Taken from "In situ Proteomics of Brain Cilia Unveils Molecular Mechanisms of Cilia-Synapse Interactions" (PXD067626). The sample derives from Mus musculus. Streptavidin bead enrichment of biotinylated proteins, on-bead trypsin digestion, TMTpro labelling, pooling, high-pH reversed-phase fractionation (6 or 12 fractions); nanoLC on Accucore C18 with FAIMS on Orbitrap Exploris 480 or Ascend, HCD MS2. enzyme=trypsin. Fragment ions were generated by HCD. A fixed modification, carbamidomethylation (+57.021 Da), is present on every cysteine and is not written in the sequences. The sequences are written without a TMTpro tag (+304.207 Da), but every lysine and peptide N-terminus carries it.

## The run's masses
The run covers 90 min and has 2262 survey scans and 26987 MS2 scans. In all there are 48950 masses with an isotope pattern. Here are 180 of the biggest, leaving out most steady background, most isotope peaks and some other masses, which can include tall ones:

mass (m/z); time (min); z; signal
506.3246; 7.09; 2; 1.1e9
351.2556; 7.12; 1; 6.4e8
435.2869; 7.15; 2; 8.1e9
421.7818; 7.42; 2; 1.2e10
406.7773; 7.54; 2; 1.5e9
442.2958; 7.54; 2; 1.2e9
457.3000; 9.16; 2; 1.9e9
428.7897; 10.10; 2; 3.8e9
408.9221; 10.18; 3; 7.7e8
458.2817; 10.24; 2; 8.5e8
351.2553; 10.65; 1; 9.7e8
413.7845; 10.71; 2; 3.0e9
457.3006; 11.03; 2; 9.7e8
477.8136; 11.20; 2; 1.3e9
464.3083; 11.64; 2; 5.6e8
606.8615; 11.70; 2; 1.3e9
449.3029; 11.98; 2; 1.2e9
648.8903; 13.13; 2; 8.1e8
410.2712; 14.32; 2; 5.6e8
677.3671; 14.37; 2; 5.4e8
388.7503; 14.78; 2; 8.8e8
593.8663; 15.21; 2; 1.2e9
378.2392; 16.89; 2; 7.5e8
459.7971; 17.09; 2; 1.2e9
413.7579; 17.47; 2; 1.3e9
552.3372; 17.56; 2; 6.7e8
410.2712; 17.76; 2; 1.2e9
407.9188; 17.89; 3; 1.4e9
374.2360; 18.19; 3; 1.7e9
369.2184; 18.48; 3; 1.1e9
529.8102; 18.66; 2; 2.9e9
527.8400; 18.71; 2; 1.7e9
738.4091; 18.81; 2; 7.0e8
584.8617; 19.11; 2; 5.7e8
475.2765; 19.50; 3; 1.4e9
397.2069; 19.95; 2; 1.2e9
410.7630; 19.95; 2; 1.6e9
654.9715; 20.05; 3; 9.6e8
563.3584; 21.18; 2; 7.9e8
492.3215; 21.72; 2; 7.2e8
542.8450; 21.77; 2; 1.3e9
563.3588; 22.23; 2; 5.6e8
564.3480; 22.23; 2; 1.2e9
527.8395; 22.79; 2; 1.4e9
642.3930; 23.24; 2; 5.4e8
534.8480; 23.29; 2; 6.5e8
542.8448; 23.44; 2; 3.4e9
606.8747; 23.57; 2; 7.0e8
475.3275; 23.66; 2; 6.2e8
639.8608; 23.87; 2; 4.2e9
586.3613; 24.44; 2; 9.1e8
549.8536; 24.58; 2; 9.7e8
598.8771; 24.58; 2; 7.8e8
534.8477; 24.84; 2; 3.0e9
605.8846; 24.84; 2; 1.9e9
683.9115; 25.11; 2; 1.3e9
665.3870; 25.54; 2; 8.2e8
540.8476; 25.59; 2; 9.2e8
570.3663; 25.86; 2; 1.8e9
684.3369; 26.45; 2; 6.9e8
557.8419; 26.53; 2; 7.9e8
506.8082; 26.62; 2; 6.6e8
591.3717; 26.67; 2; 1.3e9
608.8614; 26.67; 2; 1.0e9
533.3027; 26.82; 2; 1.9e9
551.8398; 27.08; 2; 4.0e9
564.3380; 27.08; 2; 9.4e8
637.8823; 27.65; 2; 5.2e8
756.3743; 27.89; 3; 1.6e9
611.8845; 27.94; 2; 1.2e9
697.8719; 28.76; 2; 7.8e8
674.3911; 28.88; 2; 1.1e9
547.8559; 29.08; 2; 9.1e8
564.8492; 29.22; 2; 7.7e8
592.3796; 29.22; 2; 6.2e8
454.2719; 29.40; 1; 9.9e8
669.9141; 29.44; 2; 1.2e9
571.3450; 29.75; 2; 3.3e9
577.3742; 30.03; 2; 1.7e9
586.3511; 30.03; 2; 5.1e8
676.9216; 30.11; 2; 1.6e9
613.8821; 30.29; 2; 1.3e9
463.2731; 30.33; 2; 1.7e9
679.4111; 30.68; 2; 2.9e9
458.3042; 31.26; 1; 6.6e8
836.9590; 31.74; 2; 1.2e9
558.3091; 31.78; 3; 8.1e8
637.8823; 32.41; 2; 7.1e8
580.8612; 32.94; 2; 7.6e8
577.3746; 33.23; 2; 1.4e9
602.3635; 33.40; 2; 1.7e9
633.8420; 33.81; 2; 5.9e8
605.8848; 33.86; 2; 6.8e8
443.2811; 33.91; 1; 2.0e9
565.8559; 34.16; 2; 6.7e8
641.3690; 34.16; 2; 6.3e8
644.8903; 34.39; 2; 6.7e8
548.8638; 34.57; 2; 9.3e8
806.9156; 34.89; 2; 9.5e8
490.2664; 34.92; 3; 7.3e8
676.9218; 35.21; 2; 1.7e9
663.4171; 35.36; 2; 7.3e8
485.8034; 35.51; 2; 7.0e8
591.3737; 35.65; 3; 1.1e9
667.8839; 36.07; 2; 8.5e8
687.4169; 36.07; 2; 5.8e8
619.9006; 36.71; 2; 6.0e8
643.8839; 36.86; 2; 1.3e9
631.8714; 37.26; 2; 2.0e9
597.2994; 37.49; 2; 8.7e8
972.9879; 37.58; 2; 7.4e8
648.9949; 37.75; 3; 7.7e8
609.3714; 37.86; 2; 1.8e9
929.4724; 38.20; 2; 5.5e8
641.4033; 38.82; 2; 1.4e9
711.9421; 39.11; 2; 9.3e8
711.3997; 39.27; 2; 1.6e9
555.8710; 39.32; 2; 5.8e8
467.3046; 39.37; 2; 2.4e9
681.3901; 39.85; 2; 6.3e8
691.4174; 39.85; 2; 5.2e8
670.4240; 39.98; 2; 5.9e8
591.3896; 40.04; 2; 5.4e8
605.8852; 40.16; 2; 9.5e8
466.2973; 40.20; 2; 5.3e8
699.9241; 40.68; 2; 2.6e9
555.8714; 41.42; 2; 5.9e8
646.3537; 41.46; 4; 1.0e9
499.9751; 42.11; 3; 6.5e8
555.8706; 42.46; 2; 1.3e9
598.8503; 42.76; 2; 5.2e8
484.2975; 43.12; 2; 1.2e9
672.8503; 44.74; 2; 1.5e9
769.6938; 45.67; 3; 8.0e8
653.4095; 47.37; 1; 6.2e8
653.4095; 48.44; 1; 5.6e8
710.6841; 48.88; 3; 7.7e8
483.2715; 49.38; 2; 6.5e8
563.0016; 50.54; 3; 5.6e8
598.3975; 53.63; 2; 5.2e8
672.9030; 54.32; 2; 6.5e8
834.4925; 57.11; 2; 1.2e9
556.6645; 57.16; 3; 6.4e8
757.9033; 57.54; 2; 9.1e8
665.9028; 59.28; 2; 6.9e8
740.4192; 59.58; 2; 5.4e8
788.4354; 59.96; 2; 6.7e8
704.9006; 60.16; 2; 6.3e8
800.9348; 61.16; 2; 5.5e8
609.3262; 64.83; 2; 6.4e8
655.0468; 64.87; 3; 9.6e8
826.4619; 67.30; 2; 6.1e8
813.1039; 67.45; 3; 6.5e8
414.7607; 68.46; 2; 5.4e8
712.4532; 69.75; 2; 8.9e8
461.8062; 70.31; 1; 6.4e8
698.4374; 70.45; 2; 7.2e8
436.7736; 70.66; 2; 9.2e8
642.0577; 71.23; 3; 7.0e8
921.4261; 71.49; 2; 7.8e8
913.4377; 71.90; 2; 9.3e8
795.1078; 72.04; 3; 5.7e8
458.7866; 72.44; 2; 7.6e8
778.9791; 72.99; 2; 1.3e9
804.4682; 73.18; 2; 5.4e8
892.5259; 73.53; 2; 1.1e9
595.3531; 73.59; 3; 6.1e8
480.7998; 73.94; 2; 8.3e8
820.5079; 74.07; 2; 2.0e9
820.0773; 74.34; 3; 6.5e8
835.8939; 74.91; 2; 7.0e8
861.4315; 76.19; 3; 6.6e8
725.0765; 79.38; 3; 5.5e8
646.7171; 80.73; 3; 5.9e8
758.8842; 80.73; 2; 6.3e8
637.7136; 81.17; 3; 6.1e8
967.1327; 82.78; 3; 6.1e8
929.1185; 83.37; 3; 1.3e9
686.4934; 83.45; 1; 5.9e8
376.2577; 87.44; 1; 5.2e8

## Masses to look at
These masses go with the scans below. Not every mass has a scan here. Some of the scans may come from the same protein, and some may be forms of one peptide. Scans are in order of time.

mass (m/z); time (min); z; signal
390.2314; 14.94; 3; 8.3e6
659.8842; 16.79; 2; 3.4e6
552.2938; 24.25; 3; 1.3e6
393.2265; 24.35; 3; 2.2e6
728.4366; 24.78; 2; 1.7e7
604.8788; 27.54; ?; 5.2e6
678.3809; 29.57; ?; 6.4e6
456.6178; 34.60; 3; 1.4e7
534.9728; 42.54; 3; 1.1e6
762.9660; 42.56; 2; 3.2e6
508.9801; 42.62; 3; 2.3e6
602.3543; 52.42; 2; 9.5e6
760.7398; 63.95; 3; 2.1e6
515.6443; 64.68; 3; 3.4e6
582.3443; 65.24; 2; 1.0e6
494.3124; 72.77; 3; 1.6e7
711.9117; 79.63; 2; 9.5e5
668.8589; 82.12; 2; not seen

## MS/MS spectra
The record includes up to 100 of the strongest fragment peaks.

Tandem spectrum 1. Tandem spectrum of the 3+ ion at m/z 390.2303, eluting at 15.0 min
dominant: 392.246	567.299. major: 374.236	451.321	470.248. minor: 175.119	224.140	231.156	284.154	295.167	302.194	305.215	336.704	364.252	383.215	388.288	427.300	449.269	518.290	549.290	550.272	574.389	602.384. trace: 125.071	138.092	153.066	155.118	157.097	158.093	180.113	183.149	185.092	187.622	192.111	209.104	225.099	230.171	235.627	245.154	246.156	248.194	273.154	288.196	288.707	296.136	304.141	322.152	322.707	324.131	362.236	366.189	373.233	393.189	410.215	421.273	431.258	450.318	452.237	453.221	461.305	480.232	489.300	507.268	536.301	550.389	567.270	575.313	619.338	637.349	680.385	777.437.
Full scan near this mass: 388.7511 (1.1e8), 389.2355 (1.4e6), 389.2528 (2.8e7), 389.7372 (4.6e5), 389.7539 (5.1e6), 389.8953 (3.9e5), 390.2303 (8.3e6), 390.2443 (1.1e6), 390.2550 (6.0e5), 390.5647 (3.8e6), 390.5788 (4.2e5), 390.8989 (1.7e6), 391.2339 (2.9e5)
Ranked matches:
1) SPLPSHAR (99%)
Protein: Isoform 4 of Myelin basic protein (Mbp, P04370-4)
Fragment annotation:
157.10  int PS-CO
158.09  y1-NH3
175.12  y1
185.09  int PS
192.11  y3 2+
209.10  int HA
225.10  int SH
235.63  y4 2+
246.16  y2
284.15  y5 2+
296.14  int SHA
304.14  int PSH-H2O
305.22  cleaved tag
322.15  int PSH
364.25  a1
366.19  y3-NH3
383.22  y3
392.25  b1
393.19  int PSHA
452.24  y4-H2O
453.22  y4-NH3
461.31  a2
470.25  y4
489.30  b2
549.29  y5-H2O
550.27  y5-NH3
567.30  y5
574.39  a3
602.38  b3
680.39  y6
777.44  y7

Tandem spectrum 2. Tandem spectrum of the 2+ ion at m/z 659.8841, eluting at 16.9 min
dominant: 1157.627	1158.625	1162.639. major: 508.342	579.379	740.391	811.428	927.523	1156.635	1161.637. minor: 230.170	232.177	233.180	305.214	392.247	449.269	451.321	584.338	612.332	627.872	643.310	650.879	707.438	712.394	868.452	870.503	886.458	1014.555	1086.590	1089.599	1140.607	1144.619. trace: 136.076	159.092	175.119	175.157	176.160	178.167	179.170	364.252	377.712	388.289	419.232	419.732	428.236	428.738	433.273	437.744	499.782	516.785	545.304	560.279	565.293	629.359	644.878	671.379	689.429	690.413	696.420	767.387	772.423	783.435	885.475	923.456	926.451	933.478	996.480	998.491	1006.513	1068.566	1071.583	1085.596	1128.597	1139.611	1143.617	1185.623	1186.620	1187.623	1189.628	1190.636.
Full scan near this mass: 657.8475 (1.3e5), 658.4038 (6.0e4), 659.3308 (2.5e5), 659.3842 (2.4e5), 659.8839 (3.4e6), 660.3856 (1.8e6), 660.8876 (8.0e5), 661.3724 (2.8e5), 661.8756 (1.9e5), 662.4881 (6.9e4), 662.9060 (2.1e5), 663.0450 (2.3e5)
Ranked matches:
1) SGYQAGK (99%)
Protein: Protocadherin 1 (Pcdh1, F7BJK1)
Fragment annotation:
136.08  immonium Y
305.21  cleaved tag
364.25  a1
392.25  b1
449.27  b2
451.32  y1
508.34  y2
579.38  y3
584.34  a3
612.33  b3
650.88  prec-H2O 2+
689.43  y4-H2O
690.41  y4-NH3
707.44  y4
712.39  a4
740.39  b4
783.44  a5
811.43  b5
868.45  b6
870.50  y5
927.52  y6

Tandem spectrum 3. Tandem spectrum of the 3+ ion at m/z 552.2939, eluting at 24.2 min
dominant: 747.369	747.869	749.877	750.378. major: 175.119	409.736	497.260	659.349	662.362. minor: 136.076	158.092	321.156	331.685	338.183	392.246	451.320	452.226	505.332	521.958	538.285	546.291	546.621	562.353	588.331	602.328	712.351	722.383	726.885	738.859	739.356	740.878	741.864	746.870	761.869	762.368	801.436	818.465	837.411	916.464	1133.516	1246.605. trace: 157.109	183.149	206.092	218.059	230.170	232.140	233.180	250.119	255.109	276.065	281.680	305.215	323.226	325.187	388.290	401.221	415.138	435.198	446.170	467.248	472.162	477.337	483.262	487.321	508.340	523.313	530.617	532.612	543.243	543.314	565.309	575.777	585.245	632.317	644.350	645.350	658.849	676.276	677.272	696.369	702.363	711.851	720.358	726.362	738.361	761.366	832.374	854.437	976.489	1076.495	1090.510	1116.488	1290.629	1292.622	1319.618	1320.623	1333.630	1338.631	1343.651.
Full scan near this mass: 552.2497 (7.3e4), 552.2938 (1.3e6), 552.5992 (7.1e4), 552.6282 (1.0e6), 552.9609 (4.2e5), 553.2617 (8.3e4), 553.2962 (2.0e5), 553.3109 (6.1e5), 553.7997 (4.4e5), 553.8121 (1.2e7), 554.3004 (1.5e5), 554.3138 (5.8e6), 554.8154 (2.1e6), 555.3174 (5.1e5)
Ranked matches:
1) SIGCDRPINYR (99%)
Protein: Prostaglandin reductase-3 (Ptgr3, Q8BGC4)
Fragment annotation:
136.08  immonium Y
157.11  y1-H2O
158.09  y1-NH3
175.12  y1
218.06  int GC
276.07  int CD
305.22  cleaved tag
321.16  y2-NH3
325.19  int PIN
331.69  y5 2+
338.18  y2
392.25  b1
401.22  y6-NH3 2+
409.74  y6 2+
435.20  y3-NH3
446.17  int IGCD
452.23  y3
467.25  y7 2+
477.34  a2
487.32  b2-H2O
497.26  b6 2+
505.33  b2
546.29  prec-H2O 3+
546.62  prec-NH3 3+
562.35  b3
565.31  y4
575.78  y9 2+
602.33  b8 2+
632.32  y10 2+
659.35  b9 2+
662.36  y5
722.38  b4
740.88  b10 2+
801.44  y6-NH3
818.47  y6
837.41  b5
916.46  y7-NH3
976.49  b6-NH3
1076.50  y8-NH3
1133.52  y9-NH3
1246.61  y10-NH3

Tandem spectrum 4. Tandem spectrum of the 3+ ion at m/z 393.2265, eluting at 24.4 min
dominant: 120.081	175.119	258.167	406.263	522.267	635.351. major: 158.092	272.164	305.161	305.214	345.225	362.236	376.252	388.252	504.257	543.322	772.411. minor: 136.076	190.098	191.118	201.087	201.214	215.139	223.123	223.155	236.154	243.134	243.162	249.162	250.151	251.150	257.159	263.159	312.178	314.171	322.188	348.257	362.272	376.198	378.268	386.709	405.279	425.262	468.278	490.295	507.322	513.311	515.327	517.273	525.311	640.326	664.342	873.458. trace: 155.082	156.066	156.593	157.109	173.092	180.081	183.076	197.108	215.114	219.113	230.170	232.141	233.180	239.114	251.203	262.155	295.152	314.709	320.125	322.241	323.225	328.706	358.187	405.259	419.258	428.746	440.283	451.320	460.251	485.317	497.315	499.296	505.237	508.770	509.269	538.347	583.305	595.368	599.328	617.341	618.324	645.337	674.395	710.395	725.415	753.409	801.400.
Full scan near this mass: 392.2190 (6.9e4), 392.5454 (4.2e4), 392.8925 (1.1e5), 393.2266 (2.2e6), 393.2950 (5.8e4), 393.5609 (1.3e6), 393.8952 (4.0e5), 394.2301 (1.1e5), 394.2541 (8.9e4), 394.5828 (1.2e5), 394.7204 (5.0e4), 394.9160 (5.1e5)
Ranked matches:
1) THLEAFR (95%)
Protein: Ubiquitin carboxyl-terminal hydrolase 34 (Usp34, Q6ZQ93)
Fragment annotation:
120.08  immonium F
157.11  y1-H2O
158.09  y1-NH3
173.09  int EA-CO
175.12  y1
183.08  int EA-H2O
191.12  int AF-CO
201.09  int EA
215.14  int LE-CO
219.11  int AF
223.16  int HL-CO
243.13  int LE
251.15  int HL
263.16  b2-H2O 2+
272.16  b2 2+
305.16  y2-NH3
305.21  cleaved tag
314.17  int LEA
322.19  y2
328.71  b3 2+
376.20  y3-NH3
378.27  a1
386.71  y6 2+
406.26  b1
428.75  b5 2+
504.26  y4-H2O
505.24  y4-NH3
515.33  a2
522.27  y4
525.31  b2-H2O
543.32  b2
617.34  y5-H2O
618.32  y5-NH3
635.35  y5
772.41  y6

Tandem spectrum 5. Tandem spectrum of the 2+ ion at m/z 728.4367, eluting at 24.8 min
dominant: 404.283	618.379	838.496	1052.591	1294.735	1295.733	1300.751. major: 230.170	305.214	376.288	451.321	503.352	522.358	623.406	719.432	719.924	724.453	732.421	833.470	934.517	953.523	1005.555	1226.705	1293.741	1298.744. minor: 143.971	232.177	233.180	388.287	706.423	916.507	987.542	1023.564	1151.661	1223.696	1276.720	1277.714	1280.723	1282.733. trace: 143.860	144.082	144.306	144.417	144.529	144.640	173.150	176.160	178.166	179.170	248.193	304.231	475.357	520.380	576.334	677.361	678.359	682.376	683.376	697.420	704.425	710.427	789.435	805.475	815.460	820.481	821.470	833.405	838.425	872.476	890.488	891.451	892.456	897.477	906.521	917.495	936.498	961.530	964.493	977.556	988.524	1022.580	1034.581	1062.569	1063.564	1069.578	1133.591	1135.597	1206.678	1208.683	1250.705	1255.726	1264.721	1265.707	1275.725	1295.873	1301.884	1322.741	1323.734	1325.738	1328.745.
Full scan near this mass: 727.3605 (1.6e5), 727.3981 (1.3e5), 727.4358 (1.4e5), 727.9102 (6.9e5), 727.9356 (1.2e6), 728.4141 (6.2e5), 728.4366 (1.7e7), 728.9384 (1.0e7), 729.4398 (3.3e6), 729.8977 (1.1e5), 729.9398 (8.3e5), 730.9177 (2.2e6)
Ranked matches:
1) VVDNTTAK (99%)
Protein: Ras-related protein Rab-1B (Rab1b, Q9D1G1)
Fragment annotation:
305.21  cleaved tag
376.29  a1
404.28  b1
451.32  y1
475.36  a2
503.35  b2
522.36  y2
618.38  b3
623.41  y3
704.43  a4
719.43  prec-H2O 2+
719.92  prec-NH3 2+
724.45  y4
732.42  b4
805.48  a5
815.46  b5-H2O
820.48  y5-H2O
821.47  y5-NH3
833.47  b5
838.50  y5
906.52  a6
916.51  b6-H2O
917.50  b6-NH3
934.52  b6
936.50  y6-NH3
953.52  y6
977.56  a7
987.54  b7-H2O
988.52  b7-NH3
1005.56  b7
1034.58  y7-H2O
1052.59  y7

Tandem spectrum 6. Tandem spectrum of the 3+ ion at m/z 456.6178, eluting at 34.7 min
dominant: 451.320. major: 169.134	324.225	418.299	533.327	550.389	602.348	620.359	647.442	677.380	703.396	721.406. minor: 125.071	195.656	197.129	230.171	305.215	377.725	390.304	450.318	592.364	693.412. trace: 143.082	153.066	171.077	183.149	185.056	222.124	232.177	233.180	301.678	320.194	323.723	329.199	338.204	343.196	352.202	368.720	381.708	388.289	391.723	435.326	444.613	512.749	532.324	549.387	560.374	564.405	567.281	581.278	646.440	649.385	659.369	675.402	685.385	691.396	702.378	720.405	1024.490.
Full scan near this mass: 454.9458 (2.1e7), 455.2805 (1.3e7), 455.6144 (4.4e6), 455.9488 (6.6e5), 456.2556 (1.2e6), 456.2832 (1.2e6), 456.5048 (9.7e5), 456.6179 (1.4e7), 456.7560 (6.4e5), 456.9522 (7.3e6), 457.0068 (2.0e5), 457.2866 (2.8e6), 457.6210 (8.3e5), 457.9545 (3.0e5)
Ranked matches:
1) IDSTPVK (99%)
Protein: Ras-related protein Rab-1B (Rab1b, Q9D1G1)
Fragment annotation:
169.13  int PV-CO
197.13  int PV
305.22  cleaved tag
324.23  y3 2+
390.30  a1
418.30  b1
451.32  y1
533.33  b2
550.39  y2
592.36  a3
602.35  b3-H2O
620.36  b3
647.44  y3
693.41  a4
703.40  b4-H2O
721.41  b4

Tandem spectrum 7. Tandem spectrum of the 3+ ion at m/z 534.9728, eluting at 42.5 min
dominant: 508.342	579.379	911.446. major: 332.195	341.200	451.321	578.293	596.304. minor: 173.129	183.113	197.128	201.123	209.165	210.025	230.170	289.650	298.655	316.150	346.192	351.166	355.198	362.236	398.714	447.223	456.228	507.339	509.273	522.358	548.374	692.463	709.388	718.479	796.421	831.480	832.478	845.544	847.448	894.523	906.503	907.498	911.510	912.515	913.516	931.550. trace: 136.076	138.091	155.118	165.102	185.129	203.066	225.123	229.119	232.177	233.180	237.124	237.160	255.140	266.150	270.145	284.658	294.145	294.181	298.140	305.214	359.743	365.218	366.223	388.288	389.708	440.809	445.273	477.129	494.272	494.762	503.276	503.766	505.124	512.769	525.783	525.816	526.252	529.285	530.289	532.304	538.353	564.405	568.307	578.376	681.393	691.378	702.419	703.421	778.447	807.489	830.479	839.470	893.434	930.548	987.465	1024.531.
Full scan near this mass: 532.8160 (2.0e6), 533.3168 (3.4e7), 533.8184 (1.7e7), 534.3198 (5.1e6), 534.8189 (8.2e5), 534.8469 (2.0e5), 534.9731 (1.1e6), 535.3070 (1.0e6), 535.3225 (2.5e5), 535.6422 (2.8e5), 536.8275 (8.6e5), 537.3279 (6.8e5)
Ranked matches:
1) GM[Oxidation]SISDLAGK (99%)
Protein: MICOS complex subunit Mic60 (Immt, Q8CAQ8)
Fragment annotation:
173.13  int SI-CO
183.11  int SI-H2O
185.13  int LA
201.12  int SI
203.07  int SD
229.12  int DL
298.14  int ISD-H2O
305.21  cleaved tag
316.15  int ISD
362.24  b1
445.27  b2-CH4SO
451.32  y1
508.34  y2
509.27  b2
532.30  b3-CH4SO
568.31  a3
578.29  b3-H2O
579.38  y3
596.30  b3
681.39  a4
691.38  b4-H2O
692.46  y4
709.39  b4
796.42  b5
807.49  y5
847.45  b6-CH4SO
893.43  b6-H2O
894.52  y6
911.45  b6
1024.53  b7

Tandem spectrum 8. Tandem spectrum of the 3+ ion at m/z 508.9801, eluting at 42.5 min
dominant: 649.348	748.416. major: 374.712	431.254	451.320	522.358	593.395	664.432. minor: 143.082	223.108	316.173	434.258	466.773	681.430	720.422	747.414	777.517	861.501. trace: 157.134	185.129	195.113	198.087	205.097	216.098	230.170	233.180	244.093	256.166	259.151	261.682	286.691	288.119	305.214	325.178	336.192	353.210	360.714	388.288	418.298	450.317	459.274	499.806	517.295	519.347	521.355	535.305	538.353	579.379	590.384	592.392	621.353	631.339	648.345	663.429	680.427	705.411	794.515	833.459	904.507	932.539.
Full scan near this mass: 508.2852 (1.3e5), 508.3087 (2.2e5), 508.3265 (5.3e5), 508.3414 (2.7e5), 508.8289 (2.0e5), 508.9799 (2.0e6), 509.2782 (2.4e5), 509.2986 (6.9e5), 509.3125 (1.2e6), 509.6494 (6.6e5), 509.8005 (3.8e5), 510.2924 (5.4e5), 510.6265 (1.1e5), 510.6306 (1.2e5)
Ranked matches:
1) ETNVLAAAK (99%)
Protein: STE20-like serine/threonine-protein kinase (Slk, O54988)
Fragment annotation:
143.08  int AA
157.13  int LA-CO
185.13  int LA
198.09  int TN-H2O
216.10  int TN
256.17  int LAA
261.68  y2 2+
305.21  cleaved tag
434.26  b1
451.32  y1
517.30  b2-H2O
522.36  y2
535.31  b2
593.40  y3
621.35  a3
631.34  b3-H2O
649.35  b3
664.43  y4
720.42  a4
748.42  b4
777.52  y5
861.50  b5
932.54  b6

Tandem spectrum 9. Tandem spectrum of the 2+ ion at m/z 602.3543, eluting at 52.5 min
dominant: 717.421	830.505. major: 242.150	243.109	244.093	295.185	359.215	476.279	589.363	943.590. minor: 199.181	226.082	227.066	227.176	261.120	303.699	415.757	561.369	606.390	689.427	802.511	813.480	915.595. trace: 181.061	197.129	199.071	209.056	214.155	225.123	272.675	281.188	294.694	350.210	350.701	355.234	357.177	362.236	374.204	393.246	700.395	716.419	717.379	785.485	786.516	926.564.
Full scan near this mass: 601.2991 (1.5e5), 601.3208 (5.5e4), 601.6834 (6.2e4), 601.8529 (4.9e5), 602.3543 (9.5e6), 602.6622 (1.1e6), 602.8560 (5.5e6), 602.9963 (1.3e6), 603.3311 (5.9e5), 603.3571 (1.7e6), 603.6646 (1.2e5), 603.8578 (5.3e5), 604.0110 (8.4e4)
Ranked matches:
1) GNLQLLQN (99%)
Protein: Sorting nexin-6 (Snx6, Q6P8X1)
Fragment annotation:
199.18  int LL-CO
214.16  int LQ-CO
227.18  int LL
242.15  int LQ
243.11  y2-H2O
244.09  y2-NH3
261.12  y2
355.23  int LQL
357.18  y3-NH3
362.24  b1
374.20  y3
476.28  b2
561.37  a3
589.36  b3
689.43  a4
700.40  b4-NH3
717.42  b4
802.51  a5
813.48  b5-NH3
830.51  b5
915.60  a6
926.56  b6-NH3
943.59  b6

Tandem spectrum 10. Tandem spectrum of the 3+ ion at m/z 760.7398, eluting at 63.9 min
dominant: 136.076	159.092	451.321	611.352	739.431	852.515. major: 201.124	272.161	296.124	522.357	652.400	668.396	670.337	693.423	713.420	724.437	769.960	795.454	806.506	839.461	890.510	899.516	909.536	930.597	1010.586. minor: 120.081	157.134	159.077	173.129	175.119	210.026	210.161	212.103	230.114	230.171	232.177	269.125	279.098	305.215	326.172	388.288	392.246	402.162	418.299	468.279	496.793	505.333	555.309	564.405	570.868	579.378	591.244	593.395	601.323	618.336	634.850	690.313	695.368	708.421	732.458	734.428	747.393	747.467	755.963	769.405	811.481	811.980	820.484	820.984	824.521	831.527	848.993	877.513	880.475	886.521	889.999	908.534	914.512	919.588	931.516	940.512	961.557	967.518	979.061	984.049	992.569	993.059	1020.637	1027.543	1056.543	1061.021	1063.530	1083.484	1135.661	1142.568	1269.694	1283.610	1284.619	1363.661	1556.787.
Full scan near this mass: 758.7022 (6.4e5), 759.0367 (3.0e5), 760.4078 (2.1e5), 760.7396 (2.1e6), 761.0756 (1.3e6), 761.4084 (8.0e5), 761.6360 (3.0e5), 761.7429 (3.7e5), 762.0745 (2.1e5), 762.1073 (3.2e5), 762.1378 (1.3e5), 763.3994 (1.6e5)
Ranked matches:
1) SLYALGTQDSTDICK (99%)
Protein: Sorting nexin-6 (Snx6, Q6P8X1)
Fragment annotation:
136.08  immonium Y
272.16  int LGT
305.22  cleaved tag
392.25  b1
402.16  int GTQD
451.32  y1
505.33  b2
611.35  y2
668.40  b3
724.44  y3
739.43  b4
824.52  a5
839.46  y4
852.52  b5
909.54  b6
940.51  y5
992.57  b7-H2O
1010.59  b7
1027.54  y6
1142.57  y7
1556.79  b12

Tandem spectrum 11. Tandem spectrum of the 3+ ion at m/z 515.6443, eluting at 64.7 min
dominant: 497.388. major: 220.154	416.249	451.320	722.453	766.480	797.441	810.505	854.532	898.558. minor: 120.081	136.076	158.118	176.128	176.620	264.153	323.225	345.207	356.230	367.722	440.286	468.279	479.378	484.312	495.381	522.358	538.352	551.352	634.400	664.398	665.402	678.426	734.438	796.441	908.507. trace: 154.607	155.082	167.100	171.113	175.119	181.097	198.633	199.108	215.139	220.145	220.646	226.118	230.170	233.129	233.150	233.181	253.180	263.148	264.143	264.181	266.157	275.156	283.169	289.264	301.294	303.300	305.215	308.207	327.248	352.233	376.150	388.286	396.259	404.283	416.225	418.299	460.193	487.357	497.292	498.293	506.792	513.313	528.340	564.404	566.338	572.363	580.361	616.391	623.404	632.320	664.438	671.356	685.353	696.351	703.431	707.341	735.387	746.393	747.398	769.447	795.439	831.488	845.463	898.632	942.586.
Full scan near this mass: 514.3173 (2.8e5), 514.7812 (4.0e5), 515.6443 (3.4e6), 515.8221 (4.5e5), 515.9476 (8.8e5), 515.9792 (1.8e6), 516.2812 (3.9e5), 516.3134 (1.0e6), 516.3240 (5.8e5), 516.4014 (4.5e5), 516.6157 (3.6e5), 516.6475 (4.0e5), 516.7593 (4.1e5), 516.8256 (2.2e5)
Ranked matches:
1) VFIEDVSK (90%)
Protein: Argininosuccinate synthase (Ass1, P16460)
Fragment annotation:
120.08  immonium F
305.22  cleaved tag
367.72  y4-H2O 2+
404.28  b1
451.32  y1
538.35  y2
551.35  b2
664.44  b3
734.44  y4-H2O
908.51  b5

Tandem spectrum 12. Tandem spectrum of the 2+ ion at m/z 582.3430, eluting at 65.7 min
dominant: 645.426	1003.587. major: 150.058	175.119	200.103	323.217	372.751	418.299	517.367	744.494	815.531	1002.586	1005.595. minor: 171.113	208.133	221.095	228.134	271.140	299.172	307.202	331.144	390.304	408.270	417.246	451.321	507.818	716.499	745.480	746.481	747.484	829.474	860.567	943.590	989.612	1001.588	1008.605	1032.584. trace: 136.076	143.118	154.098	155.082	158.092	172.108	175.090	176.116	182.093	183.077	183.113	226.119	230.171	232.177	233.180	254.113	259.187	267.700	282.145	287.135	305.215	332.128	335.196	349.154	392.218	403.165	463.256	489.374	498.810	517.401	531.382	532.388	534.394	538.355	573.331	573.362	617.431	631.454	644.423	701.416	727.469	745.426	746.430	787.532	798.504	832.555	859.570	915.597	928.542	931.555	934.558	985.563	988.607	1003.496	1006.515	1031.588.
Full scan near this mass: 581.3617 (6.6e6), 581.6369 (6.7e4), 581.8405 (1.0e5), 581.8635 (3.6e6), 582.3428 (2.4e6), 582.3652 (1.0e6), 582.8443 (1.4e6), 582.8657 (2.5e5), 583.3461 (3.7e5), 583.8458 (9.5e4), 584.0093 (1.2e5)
Ranked matches:
1) IVQVAQAM (99%)
Protein: GPI-anchor transamidase component PIGS (Pigs, Q6PD26)
Fragment annotation:
143.12  int VA-CO
150.06  y1
171.11  int VA
172.11  int AQ-CO
200.10  int AQ
221.10  y2
228.13  int VQ
271.14  int AQA
299.17  int QVA
305.22  cleaved tag
331.14  y3-H2O
332.13  y3-NH3
349.15  y3
390.30  a1
403.17  y4-NH3
418.30  b1
489.37  a2
517.37  b2
617.43  a3
645.43  b3
716.50  a4
727.47  b4-NH3
744.49  b4
787.53  a5
798.50  b5-NH3
815.53  b5
915.60  a6
943.59  b6

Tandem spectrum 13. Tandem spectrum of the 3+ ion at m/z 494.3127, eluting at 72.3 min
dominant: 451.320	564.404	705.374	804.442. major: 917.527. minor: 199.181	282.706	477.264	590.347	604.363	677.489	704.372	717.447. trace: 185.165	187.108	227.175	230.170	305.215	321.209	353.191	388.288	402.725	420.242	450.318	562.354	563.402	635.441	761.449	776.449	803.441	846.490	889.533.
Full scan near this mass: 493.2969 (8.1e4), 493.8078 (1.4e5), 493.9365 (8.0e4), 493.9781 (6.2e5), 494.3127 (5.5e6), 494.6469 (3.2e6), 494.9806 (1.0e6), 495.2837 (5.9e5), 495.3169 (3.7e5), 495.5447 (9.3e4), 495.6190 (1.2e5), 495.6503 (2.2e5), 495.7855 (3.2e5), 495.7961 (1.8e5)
Ranked matches:
1) IADIEALK (50%)
2) GELLEAIK (35%)
Protein: Ubiquitin carboxyl-terminal hydrolase 34 (Usp34, Q6ZQ93) (or a close relative), if the peptide is right
Fragment annotation for the leading candidate:
282.71  y2 2+
305.22  cleaved tag
451.32  y1
564.40  y2
604.36  b3
635.44  y3
717.45  b4
846.49  b5
889.53  a6
917.53  b6

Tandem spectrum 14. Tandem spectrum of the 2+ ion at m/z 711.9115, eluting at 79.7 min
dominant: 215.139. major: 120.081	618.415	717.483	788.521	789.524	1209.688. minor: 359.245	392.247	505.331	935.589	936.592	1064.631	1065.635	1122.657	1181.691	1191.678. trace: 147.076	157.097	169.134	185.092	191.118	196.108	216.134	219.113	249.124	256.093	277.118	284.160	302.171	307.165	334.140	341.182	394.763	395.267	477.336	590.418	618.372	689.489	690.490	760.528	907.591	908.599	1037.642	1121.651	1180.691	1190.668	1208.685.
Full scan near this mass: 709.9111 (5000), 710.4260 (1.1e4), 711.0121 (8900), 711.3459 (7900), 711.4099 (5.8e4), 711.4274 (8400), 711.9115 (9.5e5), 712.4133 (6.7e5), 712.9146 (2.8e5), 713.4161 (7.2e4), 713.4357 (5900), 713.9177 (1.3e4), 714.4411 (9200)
Ranked matches:
1) SLIVAFEGSPV (99%)
Protein: Destrin (Dstn, Q9R0P5)
Fragment annotation:
120.08  immonium F
157.10  int SP-CO
185.09  int SP
191.12  int AF-CO
215.14  y2
219.11  int AF
249.12  int FE-CO
277.12  int FE
284.16  y3-H2O
302.17  y3
334.14  int FEG
341.18  y4-H2O
392.25  b1
477.34  a2
505.33  b2
590.42  a3
618.42  b3
689.49  a4
717.48  b4
760.53  a5
788.52  b5
907.59  a6
935.59  b6
1064.63  b7
1121.65  b8
1180.69  a9
1190.67  b9-H2O
1208.69  b9

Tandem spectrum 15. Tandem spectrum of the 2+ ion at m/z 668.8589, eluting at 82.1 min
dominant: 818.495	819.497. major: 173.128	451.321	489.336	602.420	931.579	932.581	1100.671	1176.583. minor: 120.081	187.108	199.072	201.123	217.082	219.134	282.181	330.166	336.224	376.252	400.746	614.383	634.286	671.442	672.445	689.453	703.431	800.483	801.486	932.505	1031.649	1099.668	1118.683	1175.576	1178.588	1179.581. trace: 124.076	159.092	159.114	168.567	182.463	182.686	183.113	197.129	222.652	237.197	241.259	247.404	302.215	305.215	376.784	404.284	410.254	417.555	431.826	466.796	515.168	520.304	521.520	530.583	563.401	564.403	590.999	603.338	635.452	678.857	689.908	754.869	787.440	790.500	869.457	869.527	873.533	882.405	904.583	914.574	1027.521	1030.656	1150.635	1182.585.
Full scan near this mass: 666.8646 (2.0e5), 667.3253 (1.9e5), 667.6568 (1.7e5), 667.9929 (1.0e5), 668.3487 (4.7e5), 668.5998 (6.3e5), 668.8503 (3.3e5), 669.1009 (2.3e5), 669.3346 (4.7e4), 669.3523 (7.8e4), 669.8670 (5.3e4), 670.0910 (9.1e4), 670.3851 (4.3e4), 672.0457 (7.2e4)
Ranked matches: no confident match

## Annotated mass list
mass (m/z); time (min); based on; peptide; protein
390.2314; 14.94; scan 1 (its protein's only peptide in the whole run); SPLPSHAR; Mbp (rests on one peptide)
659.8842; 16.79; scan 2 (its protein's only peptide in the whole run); SGYQAGK; Pcdh1 (rests on one peptide)
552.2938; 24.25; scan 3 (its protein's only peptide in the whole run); SIGCDRPINYR; Ptgr3 (rests on one peptide)
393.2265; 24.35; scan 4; THLEAFR; Usp34
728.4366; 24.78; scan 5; VVDNTTAK; Rab1b
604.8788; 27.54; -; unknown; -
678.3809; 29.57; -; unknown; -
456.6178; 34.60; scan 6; IDSTPVK; Rab1b
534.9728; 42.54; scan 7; GM[Oxidation]SISDLAGK; Immt
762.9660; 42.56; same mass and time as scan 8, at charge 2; ETNVLAAAK; Slk
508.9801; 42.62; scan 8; ETNVLAAAK; Slk
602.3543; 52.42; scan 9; GNLQLLQN; Snx6
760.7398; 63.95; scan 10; SLYALGTQDSTDICK; Snx6
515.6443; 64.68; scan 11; VFIEDVSK; Ass1
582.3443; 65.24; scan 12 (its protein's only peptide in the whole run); IVQVAQAM; Pigs (rests on one peptide)
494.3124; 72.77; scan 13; IADIEALK (only a guess); Usp34 (or a close relative), if the peptide is right
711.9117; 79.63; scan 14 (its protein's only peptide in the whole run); SLIVAFEGSPV; Dstn (rests on one peptide)
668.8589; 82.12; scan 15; unknown; -

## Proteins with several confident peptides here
- Scans 5 and 6: 2 peptides of Ras-related protein Rab-1B (Rab1b, Q9D1G1). These scans cover residues 130-137 and 188-194 of its 201 residues.
- Scans 9 and 10: 2 peptides of Sorting nexin-6 (Snx6, Q6P8X1). These scans cover residues 251-265 and 390-397 of its 406 residues.